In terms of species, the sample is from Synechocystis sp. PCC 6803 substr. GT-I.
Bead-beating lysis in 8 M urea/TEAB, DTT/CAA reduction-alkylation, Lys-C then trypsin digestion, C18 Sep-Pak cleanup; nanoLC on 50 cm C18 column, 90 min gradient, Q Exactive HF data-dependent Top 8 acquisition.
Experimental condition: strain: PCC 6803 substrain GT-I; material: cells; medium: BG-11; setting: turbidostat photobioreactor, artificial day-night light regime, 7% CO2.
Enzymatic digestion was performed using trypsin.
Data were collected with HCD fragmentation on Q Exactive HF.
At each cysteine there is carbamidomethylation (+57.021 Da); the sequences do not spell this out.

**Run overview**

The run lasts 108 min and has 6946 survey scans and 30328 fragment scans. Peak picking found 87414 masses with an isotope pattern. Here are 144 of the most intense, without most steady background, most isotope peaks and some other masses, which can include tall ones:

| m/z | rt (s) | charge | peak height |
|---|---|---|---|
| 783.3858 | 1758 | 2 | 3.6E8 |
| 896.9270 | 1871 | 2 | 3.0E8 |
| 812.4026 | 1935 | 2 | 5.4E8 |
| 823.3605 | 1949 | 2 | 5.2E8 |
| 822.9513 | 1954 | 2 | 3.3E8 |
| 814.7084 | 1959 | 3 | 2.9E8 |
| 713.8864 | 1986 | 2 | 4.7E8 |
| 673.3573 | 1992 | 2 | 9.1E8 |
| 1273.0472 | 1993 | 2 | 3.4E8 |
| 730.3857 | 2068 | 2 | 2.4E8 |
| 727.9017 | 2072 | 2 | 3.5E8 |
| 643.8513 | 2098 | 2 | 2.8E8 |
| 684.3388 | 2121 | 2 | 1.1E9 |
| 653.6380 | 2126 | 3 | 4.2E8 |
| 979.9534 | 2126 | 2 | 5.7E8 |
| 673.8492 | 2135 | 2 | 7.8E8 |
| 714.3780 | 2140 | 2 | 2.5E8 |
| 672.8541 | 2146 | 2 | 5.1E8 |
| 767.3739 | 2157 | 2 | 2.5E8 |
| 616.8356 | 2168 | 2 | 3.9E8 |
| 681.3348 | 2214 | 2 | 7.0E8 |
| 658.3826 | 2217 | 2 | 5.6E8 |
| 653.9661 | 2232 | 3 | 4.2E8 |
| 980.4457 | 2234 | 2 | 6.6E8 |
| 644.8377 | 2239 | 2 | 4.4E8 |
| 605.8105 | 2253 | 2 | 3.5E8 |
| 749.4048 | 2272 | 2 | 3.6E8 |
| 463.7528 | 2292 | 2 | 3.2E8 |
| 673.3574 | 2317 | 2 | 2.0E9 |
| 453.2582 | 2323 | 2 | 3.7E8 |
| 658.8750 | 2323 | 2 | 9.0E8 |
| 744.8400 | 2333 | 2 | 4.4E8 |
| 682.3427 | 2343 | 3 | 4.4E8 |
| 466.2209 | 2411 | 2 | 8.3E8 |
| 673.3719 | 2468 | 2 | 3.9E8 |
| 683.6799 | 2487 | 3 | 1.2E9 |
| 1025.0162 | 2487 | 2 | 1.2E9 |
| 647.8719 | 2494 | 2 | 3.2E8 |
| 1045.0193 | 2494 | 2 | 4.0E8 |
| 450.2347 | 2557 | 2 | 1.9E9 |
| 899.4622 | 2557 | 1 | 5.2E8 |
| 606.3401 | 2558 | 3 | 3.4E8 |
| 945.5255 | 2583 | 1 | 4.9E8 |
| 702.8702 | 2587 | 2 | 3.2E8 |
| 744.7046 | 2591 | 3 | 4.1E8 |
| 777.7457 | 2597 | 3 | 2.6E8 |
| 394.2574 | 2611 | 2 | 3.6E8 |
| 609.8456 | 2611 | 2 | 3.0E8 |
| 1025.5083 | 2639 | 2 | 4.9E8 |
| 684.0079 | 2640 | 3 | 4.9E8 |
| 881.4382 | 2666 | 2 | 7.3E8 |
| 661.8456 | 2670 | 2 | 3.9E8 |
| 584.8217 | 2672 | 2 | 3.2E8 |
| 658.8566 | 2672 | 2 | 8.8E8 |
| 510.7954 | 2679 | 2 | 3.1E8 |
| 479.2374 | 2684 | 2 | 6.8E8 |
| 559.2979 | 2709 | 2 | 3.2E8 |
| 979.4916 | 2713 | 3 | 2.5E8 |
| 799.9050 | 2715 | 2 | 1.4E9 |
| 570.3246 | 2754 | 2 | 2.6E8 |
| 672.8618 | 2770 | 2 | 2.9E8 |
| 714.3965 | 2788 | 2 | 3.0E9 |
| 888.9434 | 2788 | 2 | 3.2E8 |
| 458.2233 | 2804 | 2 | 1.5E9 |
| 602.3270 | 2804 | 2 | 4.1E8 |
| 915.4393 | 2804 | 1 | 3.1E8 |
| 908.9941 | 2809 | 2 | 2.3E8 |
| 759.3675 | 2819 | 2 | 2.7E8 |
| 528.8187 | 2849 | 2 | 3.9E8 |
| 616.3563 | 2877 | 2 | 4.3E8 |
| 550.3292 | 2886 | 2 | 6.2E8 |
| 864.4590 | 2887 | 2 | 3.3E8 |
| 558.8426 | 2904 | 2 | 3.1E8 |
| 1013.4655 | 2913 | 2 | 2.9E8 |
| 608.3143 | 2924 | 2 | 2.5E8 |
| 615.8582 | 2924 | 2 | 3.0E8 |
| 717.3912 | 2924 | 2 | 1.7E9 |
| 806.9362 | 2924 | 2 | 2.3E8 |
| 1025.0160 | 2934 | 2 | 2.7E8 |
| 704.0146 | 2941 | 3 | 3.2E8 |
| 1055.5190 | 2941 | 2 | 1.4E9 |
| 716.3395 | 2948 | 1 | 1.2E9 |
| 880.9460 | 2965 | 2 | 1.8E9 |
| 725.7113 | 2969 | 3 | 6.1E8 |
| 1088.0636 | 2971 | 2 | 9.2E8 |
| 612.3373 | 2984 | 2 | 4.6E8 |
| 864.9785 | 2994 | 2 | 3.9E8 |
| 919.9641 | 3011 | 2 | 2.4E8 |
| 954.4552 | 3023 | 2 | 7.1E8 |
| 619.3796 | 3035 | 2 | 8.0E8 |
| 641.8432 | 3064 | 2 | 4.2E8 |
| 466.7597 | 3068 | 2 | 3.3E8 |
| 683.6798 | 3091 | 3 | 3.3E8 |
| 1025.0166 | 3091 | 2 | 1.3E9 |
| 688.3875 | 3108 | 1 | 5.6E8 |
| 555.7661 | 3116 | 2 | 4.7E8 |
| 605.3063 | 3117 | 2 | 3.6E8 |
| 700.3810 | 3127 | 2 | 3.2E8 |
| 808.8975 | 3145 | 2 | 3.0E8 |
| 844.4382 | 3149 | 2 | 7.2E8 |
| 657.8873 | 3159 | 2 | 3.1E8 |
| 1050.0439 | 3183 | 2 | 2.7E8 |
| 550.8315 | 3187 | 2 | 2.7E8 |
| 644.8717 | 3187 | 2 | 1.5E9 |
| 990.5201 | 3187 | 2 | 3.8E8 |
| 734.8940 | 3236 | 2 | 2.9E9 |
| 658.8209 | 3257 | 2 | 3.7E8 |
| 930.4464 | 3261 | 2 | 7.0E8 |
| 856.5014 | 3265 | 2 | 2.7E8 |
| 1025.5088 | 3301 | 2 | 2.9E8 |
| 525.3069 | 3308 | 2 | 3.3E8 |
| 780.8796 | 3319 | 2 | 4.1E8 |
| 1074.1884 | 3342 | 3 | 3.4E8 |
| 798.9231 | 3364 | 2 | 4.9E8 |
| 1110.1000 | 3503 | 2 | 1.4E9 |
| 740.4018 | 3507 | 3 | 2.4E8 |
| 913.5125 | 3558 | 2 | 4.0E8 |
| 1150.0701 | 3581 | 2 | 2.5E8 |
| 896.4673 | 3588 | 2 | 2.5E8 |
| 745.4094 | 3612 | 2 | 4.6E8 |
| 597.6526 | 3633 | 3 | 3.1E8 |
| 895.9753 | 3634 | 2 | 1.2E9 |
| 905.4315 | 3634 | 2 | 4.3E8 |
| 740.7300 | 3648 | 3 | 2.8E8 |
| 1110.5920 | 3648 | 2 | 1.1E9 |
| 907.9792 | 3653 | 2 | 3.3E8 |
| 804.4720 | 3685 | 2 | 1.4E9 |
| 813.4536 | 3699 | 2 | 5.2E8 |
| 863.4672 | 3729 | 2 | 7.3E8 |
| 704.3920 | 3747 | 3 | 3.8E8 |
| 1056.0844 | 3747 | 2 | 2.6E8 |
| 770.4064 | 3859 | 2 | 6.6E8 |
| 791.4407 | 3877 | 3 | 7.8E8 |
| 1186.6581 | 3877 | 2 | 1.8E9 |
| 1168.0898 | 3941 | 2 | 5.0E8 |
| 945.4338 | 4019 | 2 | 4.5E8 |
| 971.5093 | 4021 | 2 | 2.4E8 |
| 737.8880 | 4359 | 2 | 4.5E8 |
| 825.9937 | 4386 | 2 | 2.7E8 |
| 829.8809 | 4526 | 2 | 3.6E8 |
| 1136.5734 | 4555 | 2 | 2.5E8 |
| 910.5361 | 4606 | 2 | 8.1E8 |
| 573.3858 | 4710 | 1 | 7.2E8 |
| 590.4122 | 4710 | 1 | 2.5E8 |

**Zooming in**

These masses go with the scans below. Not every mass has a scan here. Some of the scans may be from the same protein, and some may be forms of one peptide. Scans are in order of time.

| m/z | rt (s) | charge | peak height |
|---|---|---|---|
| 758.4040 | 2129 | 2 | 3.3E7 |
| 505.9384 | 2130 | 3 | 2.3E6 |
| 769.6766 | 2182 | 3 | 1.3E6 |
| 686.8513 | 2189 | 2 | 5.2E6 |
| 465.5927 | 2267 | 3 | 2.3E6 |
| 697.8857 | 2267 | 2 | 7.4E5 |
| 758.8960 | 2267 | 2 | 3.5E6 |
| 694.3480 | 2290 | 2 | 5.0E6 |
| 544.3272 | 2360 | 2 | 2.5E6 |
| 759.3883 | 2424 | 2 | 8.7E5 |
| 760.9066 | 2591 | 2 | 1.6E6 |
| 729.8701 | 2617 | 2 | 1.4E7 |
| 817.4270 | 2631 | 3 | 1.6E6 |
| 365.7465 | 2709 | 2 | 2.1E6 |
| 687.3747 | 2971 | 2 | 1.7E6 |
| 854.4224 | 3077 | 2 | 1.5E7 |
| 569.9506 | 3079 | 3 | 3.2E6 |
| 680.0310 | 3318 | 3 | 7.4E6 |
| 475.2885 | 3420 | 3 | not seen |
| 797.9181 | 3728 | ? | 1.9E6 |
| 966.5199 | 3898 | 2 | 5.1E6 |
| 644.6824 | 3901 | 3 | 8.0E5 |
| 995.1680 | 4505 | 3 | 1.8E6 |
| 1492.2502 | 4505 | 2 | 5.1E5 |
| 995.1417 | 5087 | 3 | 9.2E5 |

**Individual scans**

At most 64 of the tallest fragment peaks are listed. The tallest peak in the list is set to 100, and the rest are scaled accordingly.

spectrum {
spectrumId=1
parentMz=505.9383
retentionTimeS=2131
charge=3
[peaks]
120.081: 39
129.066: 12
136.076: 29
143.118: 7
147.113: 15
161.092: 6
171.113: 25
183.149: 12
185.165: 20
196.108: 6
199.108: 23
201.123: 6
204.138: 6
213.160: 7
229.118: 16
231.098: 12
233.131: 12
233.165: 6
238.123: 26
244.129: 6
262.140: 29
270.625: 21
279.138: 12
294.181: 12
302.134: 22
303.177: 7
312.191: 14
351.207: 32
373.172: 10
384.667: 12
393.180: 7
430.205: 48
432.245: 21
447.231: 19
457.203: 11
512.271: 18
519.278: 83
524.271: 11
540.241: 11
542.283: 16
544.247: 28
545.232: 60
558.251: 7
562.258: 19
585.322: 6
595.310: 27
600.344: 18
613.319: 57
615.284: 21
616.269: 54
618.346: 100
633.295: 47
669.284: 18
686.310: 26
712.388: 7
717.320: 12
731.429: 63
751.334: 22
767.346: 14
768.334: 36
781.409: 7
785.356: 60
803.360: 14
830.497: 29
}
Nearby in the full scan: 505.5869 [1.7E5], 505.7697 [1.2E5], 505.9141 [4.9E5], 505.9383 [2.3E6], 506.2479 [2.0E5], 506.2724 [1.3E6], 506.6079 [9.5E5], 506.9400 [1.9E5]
Hits:
- VENNTQVIVSGIDK (prob. 0.99)
Marked peaks: y1 (147.113), a2 (201.123), b2 (229.118), y2-H2O (244.129), y2 (262.140), int(SGID) (373.172), y4 (432.245), b4 (457.203), y5 (519.278), b5-H2O (540.241), b5 (558.251), y6 (618.346), b6-NH3 (669.284), b6 (686.310), y7 (731.429), y8 (830.497)

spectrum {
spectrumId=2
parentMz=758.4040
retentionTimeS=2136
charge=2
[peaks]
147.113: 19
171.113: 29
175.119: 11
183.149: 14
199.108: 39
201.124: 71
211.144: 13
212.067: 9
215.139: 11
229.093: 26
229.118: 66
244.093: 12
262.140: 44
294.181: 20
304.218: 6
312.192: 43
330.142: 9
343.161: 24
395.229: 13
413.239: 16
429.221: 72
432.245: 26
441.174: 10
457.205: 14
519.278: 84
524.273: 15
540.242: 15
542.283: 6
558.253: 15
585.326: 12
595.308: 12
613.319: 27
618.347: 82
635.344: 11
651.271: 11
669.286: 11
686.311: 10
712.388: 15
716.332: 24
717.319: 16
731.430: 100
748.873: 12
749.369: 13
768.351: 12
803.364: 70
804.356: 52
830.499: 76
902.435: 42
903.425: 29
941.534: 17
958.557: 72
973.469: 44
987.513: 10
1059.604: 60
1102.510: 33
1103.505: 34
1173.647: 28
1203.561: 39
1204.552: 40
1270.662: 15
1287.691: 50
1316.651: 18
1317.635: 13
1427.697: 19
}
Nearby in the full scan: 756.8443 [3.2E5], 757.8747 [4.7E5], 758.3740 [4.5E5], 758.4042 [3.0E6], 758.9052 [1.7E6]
The same neutral mass as scan 1, at another charge and at about the same time. Recurring here: that scan's b6, y1, y2, y4, y5, y6, y7 and y8.
Hits:
- VENNTQVIVSGIDK (prob. 0.99)
Marked peaks: y1 (147.113), int(GI) (171.113), a2 (201.124), int(NN) (229.093), b2 (229.118), int(EN) (244.093), y2 (262.140), int(NNT) (330.142), b3 (343.161), y4 (432.245), b4 (457.205), y5 (519.278), b5-H2O (540.242), b5 (558.253), y6 (618.347), y12-H2O(2+) (635.344), b6-NH3 (669.286), b6 (686.311), y7 (731.430), b7-NH3 (768.351), y8 (830.499), y9-NH3 (941.534), y9 (958.557), y10 (1059.604), y11 (1173.647), y12-NH3 (1270.662), y12 (1287.691)

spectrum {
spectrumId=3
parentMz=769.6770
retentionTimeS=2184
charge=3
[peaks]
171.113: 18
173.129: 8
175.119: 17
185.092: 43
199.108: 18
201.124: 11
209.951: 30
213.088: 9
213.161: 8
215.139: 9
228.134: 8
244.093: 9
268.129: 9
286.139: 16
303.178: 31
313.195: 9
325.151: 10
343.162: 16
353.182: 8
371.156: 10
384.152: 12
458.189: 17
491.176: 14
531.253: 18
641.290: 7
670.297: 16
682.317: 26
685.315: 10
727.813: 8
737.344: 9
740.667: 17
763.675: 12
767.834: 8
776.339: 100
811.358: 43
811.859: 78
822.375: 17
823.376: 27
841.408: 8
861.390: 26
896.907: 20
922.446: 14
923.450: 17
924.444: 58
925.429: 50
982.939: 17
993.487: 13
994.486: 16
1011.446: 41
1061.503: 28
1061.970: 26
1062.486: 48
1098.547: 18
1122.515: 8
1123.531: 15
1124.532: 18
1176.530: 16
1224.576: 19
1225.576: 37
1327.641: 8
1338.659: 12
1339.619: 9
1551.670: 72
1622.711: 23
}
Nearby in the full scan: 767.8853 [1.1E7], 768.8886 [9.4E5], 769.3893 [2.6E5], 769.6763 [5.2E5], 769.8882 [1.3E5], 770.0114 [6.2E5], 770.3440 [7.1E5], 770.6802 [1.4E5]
Hits:
- SPTGN[Deamidated]GAVAPDYDHLESYEQR (prob. 0.99)
Marked peaks: int(AV) (171.113), y1 (175.119), b2 (185.092), int(PT) (199.108), int(PD) (213.088), int(GAV) (228.134), int(N[Deamidated]GA) (244.093), b3-H2O (268.129), b3 (286.139), y2 (303.178), b4-H2O (325.151), b4 (343.162), int(PTGN[Deamidated]) (371.156), b5 (458.189), int(PDYD) (491.176), y8(2+) (531.253), y10(2+) (670.297), y5 (682.317), b8 (685.315), y11(2+) (727.813), y20(3+) (740.667), precursor-H2O(3+) (763.675), y12(2+) (776.339), y6 (811.358), y13(2+) (811.859), y14(2+) (861.390), y15(2+) (896.907), y7 (924.444), y16(2+) (925.429), y17(2+) (982.939), y18(2+) (1011.446), y8 (1061.503), y19(2+) (1061.970), y9 (1176.530), y12 (1551.670), y13 (1622.711)

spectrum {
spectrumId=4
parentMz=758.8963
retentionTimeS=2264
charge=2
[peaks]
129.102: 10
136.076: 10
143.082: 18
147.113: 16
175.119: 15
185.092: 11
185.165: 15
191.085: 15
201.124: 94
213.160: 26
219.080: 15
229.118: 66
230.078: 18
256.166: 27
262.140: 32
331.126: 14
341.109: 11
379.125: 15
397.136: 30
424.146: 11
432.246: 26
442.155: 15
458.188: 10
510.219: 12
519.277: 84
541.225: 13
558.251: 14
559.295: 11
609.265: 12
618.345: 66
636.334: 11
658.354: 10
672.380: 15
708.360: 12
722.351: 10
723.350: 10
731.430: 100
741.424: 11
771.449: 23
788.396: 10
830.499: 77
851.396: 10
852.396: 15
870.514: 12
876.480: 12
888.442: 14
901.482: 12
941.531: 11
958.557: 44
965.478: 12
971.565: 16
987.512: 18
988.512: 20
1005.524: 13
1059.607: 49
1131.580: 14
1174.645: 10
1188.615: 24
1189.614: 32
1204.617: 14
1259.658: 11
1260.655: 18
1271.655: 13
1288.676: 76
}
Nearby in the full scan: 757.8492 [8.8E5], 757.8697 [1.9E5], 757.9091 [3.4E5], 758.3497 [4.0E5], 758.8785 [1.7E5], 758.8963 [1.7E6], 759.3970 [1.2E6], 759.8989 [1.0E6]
Compared with scan 2, the neutral mass is about 0.98 Da heavier. The peaks in common include that scan's y2, y4, y5, y6, y7, y8, y9 and y10. Moved by the same mass: that scan's b4 to 458.188, y12 to 1288.676.
Hits:
- VENN[Deamidated]TQVIVSGIDK (prob. 0.85)
- VEN[Deamidated]NTQVIVSGIDK (prob. 0.10)
The site of the modification is ambiguous.
Marked peaks for the first candidate: y1-H2O (129.102), y1 (147.113), int(VI-CO) (185.165), a2 (201.124), int(VI) (213.160), b2 (229.118), int(NN[Deamidated]) (230.078), y2 (262.140), int(NN[Deamidated]T) (331.126), y4 (432.246), b4 (458.188), y5 (519.277), b5-H2O (541.225), y6 (618.345), y12-NH3(2+) (636.334), y7 (731.430), y8 (830.499), y9-NH3 (941.531), y9 (958.557), y10 (1059.607), y12-NH3 (1271.655), y12 (1288.676)

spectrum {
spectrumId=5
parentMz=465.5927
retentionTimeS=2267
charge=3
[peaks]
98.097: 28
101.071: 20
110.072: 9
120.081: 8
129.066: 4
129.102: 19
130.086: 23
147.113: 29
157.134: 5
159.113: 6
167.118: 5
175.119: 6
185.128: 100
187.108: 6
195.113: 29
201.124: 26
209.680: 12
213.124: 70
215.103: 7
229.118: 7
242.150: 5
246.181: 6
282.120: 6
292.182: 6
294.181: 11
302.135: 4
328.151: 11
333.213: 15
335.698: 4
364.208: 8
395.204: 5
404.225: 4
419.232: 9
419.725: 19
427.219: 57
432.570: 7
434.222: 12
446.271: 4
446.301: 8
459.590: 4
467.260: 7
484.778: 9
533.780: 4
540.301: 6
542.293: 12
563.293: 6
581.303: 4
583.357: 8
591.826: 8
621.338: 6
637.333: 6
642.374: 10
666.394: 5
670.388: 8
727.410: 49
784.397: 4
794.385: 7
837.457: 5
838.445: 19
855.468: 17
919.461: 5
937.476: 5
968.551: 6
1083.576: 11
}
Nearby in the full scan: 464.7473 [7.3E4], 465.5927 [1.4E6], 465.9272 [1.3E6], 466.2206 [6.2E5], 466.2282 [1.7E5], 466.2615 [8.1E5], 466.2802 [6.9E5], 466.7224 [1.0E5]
Hits:
- [Delta:H(2)C(2)]-VSVDIQGSHLSVK (prob. 0.85)
Marked peaks: a1 (98.097), imm Q (101.071), imm H (110.072), y1-H2O (129.102), y1-NH3 (130.086), y1 (147.113), int(SV-CO) (159.113), a2 (185.128), int(SV) (187.108), b2-H2O (195.113), int(LS) (201.124), b2 (213.124), int(VD) (215.103), int(DI) (229.118), int(IQ) (242.150), y2 (246.181), int(GSH) (282.120), y5(2+) (292.182), b3-H2O (294.181), int(SVD) (302.135), y3 (333.213), y6(2+) (335.698), y7(2+) (364.208), int(GSHL) (395.204), y8-H2O(2+) (419.232), y8-NH3(2+) (419.725), b4 (427.219), y4 (446.301), precursor-H2O(3+) (459.590), y9(2+) (484.778), y10-NH3(2+) (533.780), b5 (540.301), y10(2+) (542.293), y5 (583.357), y11(2+) (591.826), y6 (670.388), y7 (727.410), y8-H2O (837.457), y8-NH3 (838.445), y8 (855.468), y9 (968.551), y10 (1083.576)

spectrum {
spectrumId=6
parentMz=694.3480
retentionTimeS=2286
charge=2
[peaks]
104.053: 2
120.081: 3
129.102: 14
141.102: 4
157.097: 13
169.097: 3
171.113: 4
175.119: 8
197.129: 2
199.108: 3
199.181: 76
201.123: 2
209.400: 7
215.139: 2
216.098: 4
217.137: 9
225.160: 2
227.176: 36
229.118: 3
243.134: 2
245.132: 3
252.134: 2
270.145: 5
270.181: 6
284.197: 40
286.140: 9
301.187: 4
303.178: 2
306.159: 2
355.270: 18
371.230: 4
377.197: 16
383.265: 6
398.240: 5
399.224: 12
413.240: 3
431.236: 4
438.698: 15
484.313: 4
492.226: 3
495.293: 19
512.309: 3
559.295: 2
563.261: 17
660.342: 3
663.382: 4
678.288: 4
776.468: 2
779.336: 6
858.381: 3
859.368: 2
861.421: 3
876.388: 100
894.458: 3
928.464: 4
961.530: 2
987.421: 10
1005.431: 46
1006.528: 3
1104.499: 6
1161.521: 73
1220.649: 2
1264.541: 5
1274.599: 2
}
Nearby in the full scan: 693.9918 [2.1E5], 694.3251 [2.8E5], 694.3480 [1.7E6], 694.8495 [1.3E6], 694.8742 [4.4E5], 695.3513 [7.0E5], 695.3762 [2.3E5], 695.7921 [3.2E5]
Hits:
- IIGVEPTDADAMR (prob. 0.99)
Marked peaks: imm M (104.053), int(GV-CO) (129.102), int(GV) (157.097), int(IG) (171.113), y1 (175.119), int(PT) (199.108), a2 (199.181), int(VE-CO) (201.123), b2 (227.176), int(VE) (229.118), int(IGV) (270.181), b3 (284.197), int(GVE) (286.140), y2 (306.159), a4 (355.270), y3 (377.197), b4 (383.265), int(IGVE) (399.224), y8(2+) (438.698), a5 (484.313), y4 (492.226), b5 (512.309), y5 (563.261), y6 (678.288), y7 (779.336), y8-H2O (858.381), y8-NH3 (859.368), y8 (876.388), y9-H2O (987.421), y9 (1005.431), y10 (1104.499), y11 (1161.521), y12 (1274.599)

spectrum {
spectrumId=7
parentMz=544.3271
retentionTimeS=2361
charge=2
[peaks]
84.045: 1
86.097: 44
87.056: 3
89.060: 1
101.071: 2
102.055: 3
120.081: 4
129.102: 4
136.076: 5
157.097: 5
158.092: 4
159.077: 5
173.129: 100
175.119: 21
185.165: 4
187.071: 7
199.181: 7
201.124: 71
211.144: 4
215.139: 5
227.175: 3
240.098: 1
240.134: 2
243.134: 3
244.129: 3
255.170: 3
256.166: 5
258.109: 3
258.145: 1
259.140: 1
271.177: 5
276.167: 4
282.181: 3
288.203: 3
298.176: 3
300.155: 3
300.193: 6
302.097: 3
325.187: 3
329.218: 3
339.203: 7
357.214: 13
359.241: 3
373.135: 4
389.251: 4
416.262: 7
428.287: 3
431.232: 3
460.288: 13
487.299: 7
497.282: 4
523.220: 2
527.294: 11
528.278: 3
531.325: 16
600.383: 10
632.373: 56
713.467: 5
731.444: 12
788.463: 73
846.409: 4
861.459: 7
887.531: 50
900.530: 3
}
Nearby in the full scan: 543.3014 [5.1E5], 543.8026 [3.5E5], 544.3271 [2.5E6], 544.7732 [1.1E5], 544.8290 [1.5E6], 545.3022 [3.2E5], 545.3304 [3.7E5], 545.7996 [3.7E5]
Hits:
- SIVGVTAAITR (prob. 0.99)
Marked peaks: imm L/I (86.097), int(VG-CO) (129.102), int(VG) (157.097), y1-NH3 (158.092), a2 (173.129), y1 (175.119), b2 (201.124), int(IT) (215.139), int(GVT-H2O) (240.134), int(TAA) (244.129), int(VGV) (256.166), int(GVT) (258.145), y2-NH3 (259.140), y2 (276.167), b3-H2O (282.181), b3 (300.193), a4 (329.218), b4-H2O (339.203), b4 (357.214), y3 (389.251), y4 (460.288), y5 (531.325), y6 (632.373), y7 (731.444), y8 (788.463), y9 (887.531)

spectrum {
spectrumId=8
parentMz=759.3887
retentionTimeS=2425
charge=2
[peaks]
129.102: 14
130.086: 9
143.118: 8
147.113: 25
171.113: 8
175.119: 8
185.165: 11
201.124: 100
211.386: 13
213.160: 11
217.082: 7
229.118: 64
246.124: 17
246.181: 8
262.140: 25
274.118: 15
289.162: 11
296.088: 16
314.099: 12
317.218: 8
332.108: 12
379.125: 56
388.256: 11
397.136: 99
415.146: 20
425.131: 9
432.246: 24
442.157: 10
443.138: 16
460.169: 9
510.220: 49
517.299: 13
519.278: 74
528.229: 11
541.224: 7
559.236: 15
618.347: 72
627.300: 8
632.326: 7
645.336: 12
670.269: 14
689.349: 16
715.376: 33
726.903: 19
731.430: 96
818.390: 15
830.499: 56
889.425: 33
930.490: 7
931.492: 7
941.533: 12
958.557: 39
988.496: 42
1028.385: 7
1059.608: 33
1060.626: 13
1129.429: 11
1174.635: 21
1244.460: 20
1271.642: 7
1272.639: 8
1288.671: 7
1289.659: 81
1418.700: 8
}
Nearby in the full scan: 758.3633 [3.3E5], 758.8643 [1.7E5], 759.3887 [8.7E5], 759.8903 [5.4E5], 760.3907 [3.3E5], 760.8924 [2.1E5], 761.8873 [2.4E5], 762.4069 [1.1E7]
Compared with scan 4, this peptide measures about 0.98 Da heavier. Shared peaks include that scan's y2, y4, y5, y6, y7, y8, y9 and y10. Shifted by that mass: scan 4's y12 to 1289.659.
Hits:
- VEN[Deamidated]N[Deamidated]TQVIVSGIDK (prob. 0.99)
Marked peaks: y1-H2O (129.102), y1-NH3 (130.086), int(GI-CO) (143.118), y1 (147.113), int(GI) (171.113), int(VI-CO) (185.165), a2 (201.124), int(VI) (213.160), int(N[Deamidated]T) (217.082), b2 (229.118), y2 (262.140), int(N[Deamidated]N[Deamidated]T-H2O) (314.099), int(N[Deamidated]N[Deamidated]T) (332.108), y4 (432.246), int(N[Deamidated]N[Deamidated]TQ) (460.169), y5 (519.278), y6 (618.347), y12(2+) (645.336), b6-H2O (670.269), y7 (731.430), y8 (830.499), y9-NH3 (941.533), y9 (958.557), y10 (1059.608), y11 (1174.635), y12-H2O (1271.642), y12-NH3 (1272.639), y12 (1289.659), y13 (1418.700)

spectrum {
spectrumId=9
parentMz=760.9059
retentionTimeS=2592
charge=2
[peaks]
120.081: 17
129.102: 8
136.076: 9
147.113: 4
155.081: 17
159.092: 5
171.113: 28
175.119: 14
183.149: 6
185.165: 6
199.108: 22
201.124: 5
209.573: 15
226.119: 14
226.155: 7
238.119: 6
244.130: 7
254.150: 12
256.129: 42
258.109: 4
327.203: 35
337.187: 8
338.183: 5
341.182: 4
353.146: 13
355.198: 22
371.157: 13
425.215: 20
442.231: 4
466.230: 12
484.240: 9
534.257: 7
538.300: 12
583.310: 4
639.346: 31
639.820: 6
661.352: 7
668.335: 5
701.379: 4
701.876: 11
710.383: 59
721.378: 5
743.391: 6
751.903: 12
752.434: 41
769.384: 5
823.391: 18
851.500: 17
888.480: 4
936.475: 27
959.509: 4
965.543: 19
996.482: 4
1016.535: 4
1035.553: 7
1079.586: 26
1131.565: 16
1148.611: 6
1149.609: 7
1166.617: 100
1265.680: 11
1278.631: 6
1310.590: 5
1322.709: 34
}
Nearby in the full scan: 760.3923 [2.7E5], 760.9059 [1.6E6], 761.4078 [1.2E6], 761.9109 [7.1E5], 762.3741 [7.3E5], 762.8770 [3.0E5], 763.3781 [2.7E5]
Hits:
- TPGVSNNVLTLSYR (prob. 0.99)
Marked peaks: imm Y (136.076), int(PG) (155.081), a2 (171.113), y1 (175.119), b2 (199.108), int(LS) (201.124), int(GVS-H2O) (226.119), b3-H2O (238.119), int(GVS) (244.130), int(PGV) (254.150), b3 (256.129), a4 (327.203), b4-H2O (337.187), y2 (338.183), int(PGVS) (341.182), b4 (355.198), y3 (425.215), b5 (442.231), y4 (538.300), y5 (639.346), y13-H2O(2+) (701.379), y13-NH3(2+) (701.876), y13(2+) (710.383), precursor-H2O(2+) (751.903), y6 (752.434), b8 (769.384), y7 (851.500), y8 (965.543), y9 (1079.586), y10-H2O (1148.611), y10-H2O 13C (1149.609), y10 (1166.617), y11 (1265.680), y12 (1322.709)

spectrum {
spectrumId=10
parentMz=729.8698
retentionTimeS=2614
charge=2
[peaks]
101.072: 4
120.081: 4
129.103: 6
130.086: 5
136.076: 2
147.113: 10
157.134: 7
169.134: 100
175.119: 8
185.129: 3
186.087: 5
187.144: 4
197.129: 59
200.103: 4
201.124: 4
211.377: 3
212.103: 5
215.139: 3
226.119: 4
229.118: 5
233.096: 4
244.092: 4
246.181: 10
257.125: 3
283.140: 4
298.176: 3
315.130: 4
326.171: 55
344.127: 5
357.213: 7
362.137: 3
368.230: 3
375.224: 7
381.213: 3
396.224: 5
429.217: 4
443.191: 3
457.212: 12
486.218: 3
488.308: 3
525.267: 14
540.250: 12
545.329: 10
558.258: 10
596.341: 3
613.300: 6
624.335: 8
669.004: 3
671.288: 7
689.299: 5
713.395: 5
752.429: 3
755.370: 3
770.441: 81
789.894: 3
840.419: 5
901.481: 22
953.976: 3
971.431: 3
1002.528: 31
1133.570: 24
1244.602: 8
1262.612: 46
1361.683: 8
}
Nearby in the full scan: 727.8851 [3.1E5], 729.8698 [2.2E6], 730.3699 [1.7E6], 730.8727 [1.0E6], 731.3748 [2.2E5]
Hits:
- PVEMTMPQGIEVK (prob. 0.99)
Marked peaks: imm Q (101.072), y1-H2O (129.103), y1-NH3 (130.086), y1 (147.113), a2 (169.134), int(QG) (186.087), b2 (197.129), int(VE-CO) (201.124), int(PQ) (226.119), int(VE) (229.118), int(MT) (233.096), y2 (246.181), int(PQG) (283.140), a3 (298.176), b3 (326.171), int(EMT-H2O) (344.127), y3-H2O (357.213), int(EMT) (362.137), y3 (375.224), int(PQGI) (396.224), a4 (429.217), b4 (457.212), y4 (488.308), int(PQGIE) (525.267), b5-H2O (540.250), y5 (545.329), b5 (558.258), int(PQGIEV) (624.335), b6-H2O (671.288), b6 (689.299), y7-H2O (752.429), y7 (770.441), y8 (901.481), b9 (971.431), y9 (1002.528), y10 (1133.570), y11-H2O (1244.602), y11 (1262.612), y12 (1361.683)

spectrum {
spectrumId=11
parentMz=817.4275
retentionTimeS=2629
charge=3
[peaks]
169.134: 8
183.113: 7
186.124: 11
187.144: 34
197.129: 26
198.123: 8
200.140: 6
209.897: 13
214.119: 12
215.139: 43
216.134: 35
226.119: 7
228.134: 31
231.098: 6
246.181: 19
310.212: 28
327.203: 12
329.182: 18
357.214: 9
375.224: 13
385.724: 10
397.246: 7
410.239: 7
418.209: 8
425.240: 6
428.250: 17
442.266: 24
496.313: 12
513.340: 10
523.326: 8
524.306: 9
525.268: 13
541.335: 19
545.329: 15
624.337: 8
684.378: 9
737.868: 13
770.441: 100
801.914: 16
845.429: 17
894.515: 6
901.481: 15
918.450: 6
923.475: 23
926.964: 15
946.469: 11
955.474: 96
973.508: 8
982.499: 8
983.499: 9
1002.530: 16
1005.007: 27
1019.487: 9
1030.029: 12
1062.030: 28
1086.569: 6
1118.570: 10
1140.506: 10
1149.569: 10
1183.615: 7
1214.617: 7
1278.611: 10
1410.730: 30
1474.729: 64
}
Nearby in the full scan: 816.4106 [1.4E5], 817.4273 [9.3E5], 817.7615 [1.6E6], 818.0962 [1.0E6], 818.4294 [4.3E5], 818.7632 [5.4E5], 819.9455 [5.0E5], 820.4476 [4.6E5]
Against scan 10, the neutral mass is about 991.54 Da heavier. Shared peaks include that scan's y2, y3, y5, y7, y8 and y9.
Hits:
- LTLNVGYSKPVEM[Oxidation]TMPQGIEVK (prob. 0.99)
Marked peaks: int(NV-CO) (186.124), a2 (187.144), b2-H2O (197.129), int(PQ-CO) (198.123), int(LN-CO) (200.140), int(NV) (214.119), b2 (215.139), int(SK) (216.134), int(PQ) (226.119), int(LN) (228.134), y2 (246.181), b3-H2O (310.212), int(LNV) (327.203), int(TLN) (329.182), y3-H2O (357.214), y3 (375.224), y7(2+) (385.724), b4-NH3 (425.240), int(TLNV) (428.250), b4 (442.266), a5 (513.340), b5-H2O (523.326), b5-NH3 (524.306), int(PQGIE) (525.268), b5 (541.335), y5 (545.329), int(PQGIEV) (624.337), y13(2+) (737.868), y7 (770.441), y14(2+) (801.914), y15(2+) (845.429), y8 (901.481), y16-NH3(2+) (918.450), y17-CH4SO(2+) (923.475), y16(2+) (926.964), y17-H2O(2+) (946.469), y17(2+) (955.474), y9 (1002.530), y18(2+) (1005.007), y19-CH4SO(2+) (1030.029), y19(2+) (1062.030), y20-CH4SO(2+) (1086.569), y20(2+) (1118.570), y10 (1149.569), y11 (1278.611), y13-CH4SO (1410.730), y13 (1474.729)

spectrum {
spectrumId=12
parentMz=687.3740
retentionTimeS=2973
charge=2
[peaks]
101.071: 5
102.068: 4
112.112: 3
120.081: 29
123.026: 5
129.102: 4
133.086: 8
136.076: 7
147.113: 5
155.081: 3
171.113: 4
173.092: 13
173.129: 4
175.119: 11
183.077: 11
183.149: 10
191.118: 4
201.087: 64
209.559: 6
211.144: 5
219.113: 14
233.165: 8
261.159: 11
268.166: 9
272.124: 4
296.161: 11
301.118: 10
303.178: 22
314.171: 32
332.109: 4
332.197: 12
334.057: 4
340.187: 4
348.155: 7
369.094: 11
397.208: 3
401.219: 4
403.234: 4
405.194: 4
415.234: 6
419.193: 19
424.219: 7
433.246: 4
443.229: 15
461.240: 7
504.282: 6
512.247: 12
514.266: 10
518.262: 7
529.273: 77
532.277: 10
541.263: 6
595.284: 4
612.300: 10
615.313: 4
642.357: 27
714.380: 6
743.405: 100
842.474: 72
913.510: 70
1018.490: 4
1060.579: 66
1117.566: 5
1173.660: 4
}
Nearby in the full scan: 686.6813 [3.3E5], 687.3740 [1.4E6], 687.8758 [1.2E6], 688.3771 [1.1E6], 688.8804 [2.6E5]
Hits:
- EAIFAVTIPEQR (prob. 0.99)
Marked peaks: imm Q (101.071), imm F (120.081), int(AV) (171.113), a2 (173.092), y1 (175.119), b2-H2O (183.077), int(IP-CO) (183.149), int(FA-CO) (191.118), b2 (201.087), int(IP) (211.144), int(FA) (219.113), int(IF-CO) (233.165), int(IF) (261.159), b3-H2O (296.161), y2 (303.178), b3 (314.171), int(AIF) (332.197), int(IPE) (340.187), int(AIFA) (403.234), a4 (433.246), b4-H2O (443.229), b4 (461.240), a5 (504.282), y4-NH3 (512.247), b5-H2O (514.266), y4 (529.273), b5 (532.277), y5 (642.357), b7-H2O (714.380), y6 (743.405), y7 (842.474), y8 (913.510), y9 (1060.579), y10 (1173.660)

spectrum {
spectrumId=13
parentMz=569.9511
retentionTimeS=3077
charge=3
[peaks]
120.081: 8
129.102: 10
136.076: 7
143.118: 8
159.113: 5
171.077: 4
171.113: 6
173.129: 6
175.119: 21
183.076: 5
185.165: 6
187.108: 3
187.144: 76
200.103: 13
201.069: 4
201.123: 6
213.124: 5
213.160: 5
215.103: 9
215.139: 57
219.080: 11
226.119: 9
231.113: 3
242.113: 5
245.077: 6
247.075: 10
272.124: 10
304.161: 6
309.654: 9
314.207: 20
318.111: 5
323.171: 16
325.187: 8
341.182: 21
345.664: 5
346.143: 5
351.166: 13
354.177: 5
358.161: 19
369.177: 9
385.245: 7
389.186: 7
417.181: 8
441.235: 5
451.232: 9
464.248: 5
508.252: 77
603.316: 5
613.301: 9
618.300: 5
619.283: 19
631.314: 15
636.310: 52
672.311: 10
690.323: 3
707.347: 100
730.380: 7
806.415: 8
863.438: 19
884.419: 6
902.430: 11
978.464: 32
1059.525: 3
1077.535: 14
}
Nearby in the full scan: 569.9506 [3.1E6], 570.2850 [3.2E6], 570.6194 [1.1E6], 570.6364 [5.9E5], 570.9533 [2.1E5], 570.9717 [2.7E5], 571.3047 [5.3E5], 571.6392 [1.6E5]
Hits:
- TLVAN[Deamidated]MVDGVAQGFER (prob. 0.95)
Marked peaks: imm F (120.081), int(VA-CO) (143.118), int(VA) (171.113), y1 (175.119), int(LV-CO) (185.165), int(VD-CO) (187.108), a2 (187.144), int(AQ) (200.103), int(LV) (213.160), int(VD) (215.103), b2 (215.139), int(N[Deamidated]M-CO) (219.080), y3(2+) (226.119), int(N[Deamidated]M) (247.075), int(VDG) (272.124), y2 (304.161), y5-H2O(2+) (309.654), b3 (314.207), int(AN[Deamidated]M) (318.111), y6-NH3(2+) (345.664), int(N[Deamidated]MV) (346.143), y6(2+) (354.177), b4 (385.245), int(VAN[Deamidated]M) (417.181), y3 (451.232), y4 (508.252), a6 (603.316), b6-H2O (613.301), y5-H2O (618.300), y5-NH3 (619.283), b6 (631.314), y5 (636.310), y6-NH3 (690.323), y6 (707.347), b7 (730.380), y7 (806.415), y8 (863.438), b9-H2O (884.419), b9 (902.430), y9 (978.464), y10-H2O (1059.525), y10 (1077.535)

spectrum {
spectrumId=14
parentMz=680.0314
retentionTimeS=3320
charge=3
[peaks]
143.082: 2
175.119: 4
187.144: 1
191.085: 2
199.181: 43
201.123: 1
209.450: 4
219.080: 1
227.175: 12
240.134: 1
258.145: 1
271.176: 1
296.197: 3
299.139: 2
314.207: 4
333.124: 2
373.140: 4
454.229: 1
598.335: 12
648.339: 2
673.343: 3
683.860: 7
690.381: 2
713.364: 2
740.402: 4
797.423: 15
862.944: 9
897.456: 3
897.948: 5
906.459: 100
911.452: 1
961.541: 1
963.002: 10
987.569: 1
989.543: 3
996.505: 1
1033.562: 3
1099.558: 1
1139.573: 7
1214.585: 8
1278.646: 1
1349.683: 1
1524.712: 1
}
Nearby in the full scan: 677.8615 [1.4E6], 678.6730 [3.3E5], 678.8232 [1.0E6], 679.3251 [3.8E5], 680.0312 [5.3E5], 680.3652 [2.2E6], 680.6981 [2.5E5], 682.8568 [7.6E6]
Hits:
- LISMNLARPSLEDYFIR (prob. 0.99)
Marked peaks: y1 (175.119), int(SM-CO) (191.085), a2 (199.181), int(IS) (201.123), int(SM) (219.080), b2 (227.175), y2-NH3 (271.176), b3-H2O (296.197), b3 (314.207), int(SMN) (333.124), y4 (598.335), y10(2+) (648.339), y11(2+) (683.860), y5 (713.364), y12(2+) (740.402), y13(2+) (797.423), y14(2+) (862.944), y15-H2O(2+) (897.456), y15-NH3(2+) (897.948), y15(2+) (906.459), y16(2+) (963.002), y9 (1139.573), y10-NH3 (1278.646), y11-NH3 (1349.683)

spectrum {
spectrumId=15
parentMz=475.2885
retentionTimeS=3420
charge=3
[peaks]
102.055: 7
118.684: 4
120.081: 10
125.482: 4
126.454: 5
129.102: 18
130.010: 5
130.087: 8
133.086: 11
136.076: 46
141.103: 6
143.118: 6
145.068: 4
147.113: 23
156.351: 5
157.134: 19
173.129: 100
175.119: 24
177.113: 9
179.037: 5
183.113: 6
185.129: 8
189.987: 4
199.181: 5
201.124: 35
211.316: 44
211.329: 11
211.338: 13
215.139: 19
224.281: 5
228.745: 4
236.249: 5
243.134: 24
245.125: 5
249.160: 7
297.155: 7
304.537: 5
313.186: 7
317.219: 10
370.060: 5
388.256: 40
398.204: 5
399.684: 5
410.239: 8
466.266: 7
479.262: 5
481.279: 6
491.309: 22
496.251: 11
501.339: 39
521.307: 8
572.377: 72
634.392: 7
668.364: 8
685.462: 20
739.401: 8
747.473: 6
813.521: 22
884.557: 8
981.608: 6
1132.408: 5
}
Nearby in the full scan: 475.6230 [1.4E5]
Hits:
- SILEPAGALAIAGLK (prob. 0.99)
Marked peaks: imm E (102.055), y1-H2O (129.102), y1-NH3 (130.087), y1 (147.113), int(AL-CO) (157.134), a2 (173.129), b2-H2O (183.113), int(AL) (185.129), b2 (201.124), int(LE-CO) (215.139), int(LE) (243.134), int(PAGA) (297.155), int(AGAL) (313.186), y3 (317.219), y4 (388.256), int(PAGAL) (410.239), int(PAGALA) (481.279), y11(2+) (491.309), y5 (501.339), y6 (572.377), b7 (668.364), y7 (685.462), b8 (739.401), y9 (813.521), y10 (884.557), y11 (981.608)

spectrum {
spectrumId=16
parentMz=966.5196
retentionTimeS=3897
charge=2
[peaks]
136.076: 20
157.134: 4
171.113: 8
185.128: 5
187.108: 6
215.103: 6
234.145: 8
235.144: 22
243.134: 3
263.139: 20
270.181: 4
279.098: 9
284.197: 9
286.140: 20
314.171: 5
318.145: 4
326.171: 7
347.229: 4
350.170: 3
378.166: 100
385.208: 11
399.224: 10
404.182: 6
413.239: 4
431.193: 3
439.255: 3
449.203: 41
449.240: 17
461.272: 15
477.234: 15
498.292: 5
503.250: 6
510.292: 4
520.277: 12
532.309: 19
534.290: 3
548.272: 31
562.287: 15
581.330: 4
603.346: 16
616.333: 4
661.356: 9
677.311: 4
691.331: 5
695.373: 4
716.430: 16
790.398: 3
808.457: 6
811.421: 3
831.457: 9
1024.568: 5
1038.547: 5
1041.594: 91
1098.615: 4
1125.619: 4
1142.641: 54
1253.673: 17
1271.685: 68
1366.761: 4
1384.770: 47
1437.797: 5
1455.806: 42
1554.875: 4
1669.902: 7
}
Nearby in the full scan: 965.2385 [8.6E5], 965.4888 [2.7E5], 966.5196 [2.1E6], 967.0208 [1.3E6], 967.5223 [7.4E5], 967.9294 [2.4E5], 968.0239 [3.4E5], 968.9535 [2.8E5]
Hits:
- VYDVAIETPLDLAANLSK (prob. 0.99)
Marked peaks: imm Y (136.076), int(AI-CO) (157.134), int(VA) (171.113), int(AI) (185.128), int(DV-CO) (187.108), int(DV) (215.103), y2 (234.145), a2 (235.144), int(IE) (243.134), b2 (263.139), int(YD) (279.098), int(VAI) (284.197), int(DVA) (286.140), int(AIE) (314.171), int(PLD) (326.171), y3 (347.229), a3 (350.170), b3 (378.166), int(DVAI) (399.224), int(VAIE) (413.239), int(PLDL) (439.255), int(YDVA) (449.203), a4 (449.240), y4 (461.272), b4 (477.234), int(PLDLA) (510.292), a5 (520.277), y5 (532.309), b5 (548.272), int(PLDLAA) (581.330), y6 (603.346), b6 (661.356), y7 (716.430), b7 (790.398), y8 (831.457), y10-NH3 (1024.568), y10 (1041.594), y11-NH3 (1125.619), y11 (1142.641), y12-H2O (1253.673), y12 (1271.685), y13-H2O (1366.761), y13 (1384.770), y14-H2O (1437.797), y14 (1455.806), y15 (1554.875), y16 (1669.902)

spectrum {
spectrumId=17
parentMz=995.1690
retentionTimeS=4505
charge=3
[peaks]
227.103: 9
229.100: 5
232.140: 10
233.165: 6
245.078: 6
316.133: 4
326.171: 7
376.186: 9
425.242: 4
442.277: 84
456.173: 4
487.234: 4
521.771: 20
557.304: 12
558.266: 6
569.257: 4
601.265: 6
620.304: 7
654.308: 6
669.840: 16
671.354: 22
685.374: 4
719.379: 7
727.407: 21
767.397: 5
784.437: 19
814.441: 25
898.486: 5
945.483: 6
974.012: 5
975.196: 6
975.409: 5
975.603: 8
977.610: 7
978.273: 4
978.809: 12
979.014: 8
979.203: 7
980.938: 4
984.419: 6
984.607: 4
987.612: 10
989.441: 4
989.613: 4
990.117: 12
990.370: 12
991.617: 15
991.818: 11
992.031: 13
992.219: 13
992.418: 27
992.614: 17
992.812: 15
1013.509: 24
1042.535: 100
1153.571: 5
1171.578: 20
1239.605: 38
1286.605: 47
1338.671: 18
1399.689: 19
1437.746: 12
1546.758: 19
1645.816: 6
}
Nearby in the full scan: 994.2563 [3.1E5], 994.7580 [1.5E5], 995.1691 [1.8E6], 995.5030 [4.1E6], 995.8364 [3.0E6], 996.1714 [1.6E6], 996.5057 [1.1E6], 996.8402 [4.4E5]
Hits:
- VGMAQALINDPEVVFLDEPMSGLDPLGR (prob. 0.99)
Marked peaks: int(PE) (227.103), int(PM) (229.100), y2 (232.140), int(DE) (245.078), int(PMS) (316.133), int(PEV) (326.171), int(FLD) (376.186), int(PEVV) (425.242), y4 (442.277), int(NDPE) (456.173), b5 (487.234), y10(2+) (521.771), y5 (557.304), b6 (558.266), int(PMSGLD) (601.265), b7 (671.354), y7 (727.407), b8 (784.437), y8 (814.441), b9 (898.486), y9 (945.483), b10 (1013.509), y10 (1042.535), y11-H2O (1153.571), y11 (1171.578), b12 (1239.605), y12 (1286.605), b13 (1338.671), y13 (1399.689), b14 (1437.746), y14 (1546.758), y15 (1645.816)

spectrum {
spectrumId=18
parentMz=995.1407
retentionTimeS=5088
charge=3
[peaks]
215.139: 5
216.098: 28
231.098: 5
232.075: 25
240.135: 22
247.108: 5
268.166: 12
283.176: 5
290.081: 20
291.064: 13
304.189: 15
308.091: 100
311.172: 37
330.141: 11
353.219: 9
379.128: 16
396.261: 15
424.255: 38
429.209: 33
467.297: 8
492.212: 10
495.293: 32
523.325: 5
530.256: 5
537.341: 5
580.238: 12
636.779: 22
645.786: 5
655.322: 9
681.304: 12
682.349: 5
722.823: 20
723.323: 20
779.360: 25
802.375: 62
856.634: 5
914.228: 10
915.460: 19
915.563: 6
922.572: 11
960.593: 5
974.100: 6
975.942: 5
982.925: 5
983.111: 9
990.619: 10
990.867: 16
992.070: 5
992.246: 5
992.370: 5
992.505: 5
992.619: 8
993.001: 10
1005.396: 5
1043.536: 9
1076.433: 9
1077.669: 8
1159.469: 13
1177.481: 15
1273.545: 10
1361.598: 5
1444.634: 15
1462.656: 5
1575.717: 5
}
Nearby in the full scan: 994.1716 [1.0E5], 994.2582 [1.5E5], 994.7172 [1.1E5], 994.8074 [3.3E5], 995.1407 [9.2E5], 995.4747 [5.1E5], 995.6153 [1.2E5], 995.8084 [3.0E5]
Hits:
- NTNVTDNDMATLATLYTEVLPAAALACE isolated at M+1 (prob. 0.99)
Marked peaks: int(TL) (215.139), b2 (216.098), int(TE) (231.098), int(AC) (232.075), int(PAA) (240.135), y2-H2O (290.081), y2 (308.091), int(PAAA) (311.172), b3 (330.141), int(LPAA) (353.219), y3 (379.128), int(PAAAL) (424.255), b4 (429.209), y4 (492.212), int(PAAALA) (495.293), b5 (530.256), y8 (802.375), y9 (915.460), b9 (1005.396), b10 (1076.433), b11-H2O (1159.469), b11 (1177.481), b12-NH3 (1273.545), b13 (1361.598), b14-H2O (1444.634), b14 (1462.656)

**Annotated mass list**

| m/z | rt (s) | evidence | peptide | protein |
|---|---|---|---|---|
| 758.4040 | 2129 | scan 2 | VENNTQVIVSGIDK | rplF |
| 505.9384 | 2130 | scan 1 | VENNTQVIVSGIDK | rplF |
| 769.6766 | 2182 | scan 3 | SPTGN[Deamidated]GAVAPDYDHLESYEQR | Sll0321 protein (Q55639) |
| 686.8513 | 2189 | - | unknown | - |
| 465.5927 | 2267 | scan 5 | [Delta:H(2)C(2)]-VSVDIQGSHLSVK | rplF |
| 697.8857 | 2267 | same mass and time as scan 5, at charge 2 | [Delta:H(2)C(2)]-VSVDIQGSHLSVK | rplF |
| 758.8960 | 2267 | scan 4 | VENN[Deamidated]TQVIVSGIDK (site uncertain) | rplF |
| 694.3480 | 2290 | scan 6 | IIGVEPTDADAMR | ilvA |
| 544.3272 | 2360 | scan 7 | SIVGVTAAITR | Slr1928 protein (P74480) |
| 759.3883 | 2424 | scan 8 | VEN[Deamidated]N[Deamidated]TQVIVSGIDK | rplF |
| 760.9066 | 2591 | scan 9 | TPGVSNNVLTLSYR | Slr1928 protein (P74480) |
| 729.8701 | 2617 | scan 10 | PVEMTMPQGIEVK | rplF |
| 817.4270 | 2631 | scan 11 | LTLNVGYSKPVEM[Oxidation]TMPQGIEVK | rplF |
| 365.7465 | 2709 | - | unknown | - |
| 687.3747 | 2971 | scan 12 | EAIFAVTIPEQR | ilvA |
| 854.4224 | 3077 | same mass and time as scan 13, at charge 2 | TLVAN[Deamidated]MVDGVAQGFER | rplF |
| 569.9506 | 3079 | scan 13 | TLVAN[Deamidated]MVDGVAQGFER | rplF |
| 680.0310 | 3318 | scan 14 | LISMNLARPSLEDYFIR | sll0415 |
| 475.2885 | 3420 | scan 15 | SILEPAGALAIAGLK | ilvA |
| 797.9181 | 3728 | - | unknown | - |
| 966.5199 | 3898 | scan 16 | VYDVAIETPLDLAANLSK | ilvA |
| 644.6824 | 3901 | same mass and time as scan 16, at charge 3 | VYDVAIETPLDLAANLSK | ilvA |
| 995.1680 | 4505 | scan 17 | VGMAQALINDPEVVFLDEPMSGLDPLGR | sll0415 |
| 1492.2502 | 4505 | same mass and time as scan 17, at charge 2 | VGMAQALINDPEVVFLDEPMSGLDPLGR | sll0415 |
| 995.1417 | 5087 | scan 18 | NTNVTDNDMATLATLYTEVLPAAALACE isolated at M+1 | Slr1928 protein (P74480) |

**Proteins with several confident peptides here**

- Scans 1, 2, 4, 5, 8, 10, 11 and 13: 5 peptides of Large ribosomal subunit protein uL6 (rplF, P73306). These scans cover residues 15-27, 70-85 and 103-138 of its 179 residues.
- Scans 6, 12, 15 and 16: 4 peptides of L-threonine dehydratase (ilvA, P73375). These scans cover residues 14-31, 199-211, 273-287 and 328-339 of its 508 residues.
- Scans 7, 9 and 18: 3 peptides of Slr1928 protein (slr1928, P74480). These scans cover residues 140-164 and 167-194 of its 194 residues.
- Scans 14 and 17: 2 peptides of Uncharacterized ABC transporter ATP-binding protein sll0415 (sll0415, P22040). These scans cover residues 194-221 and 327-343 of its 354 residues.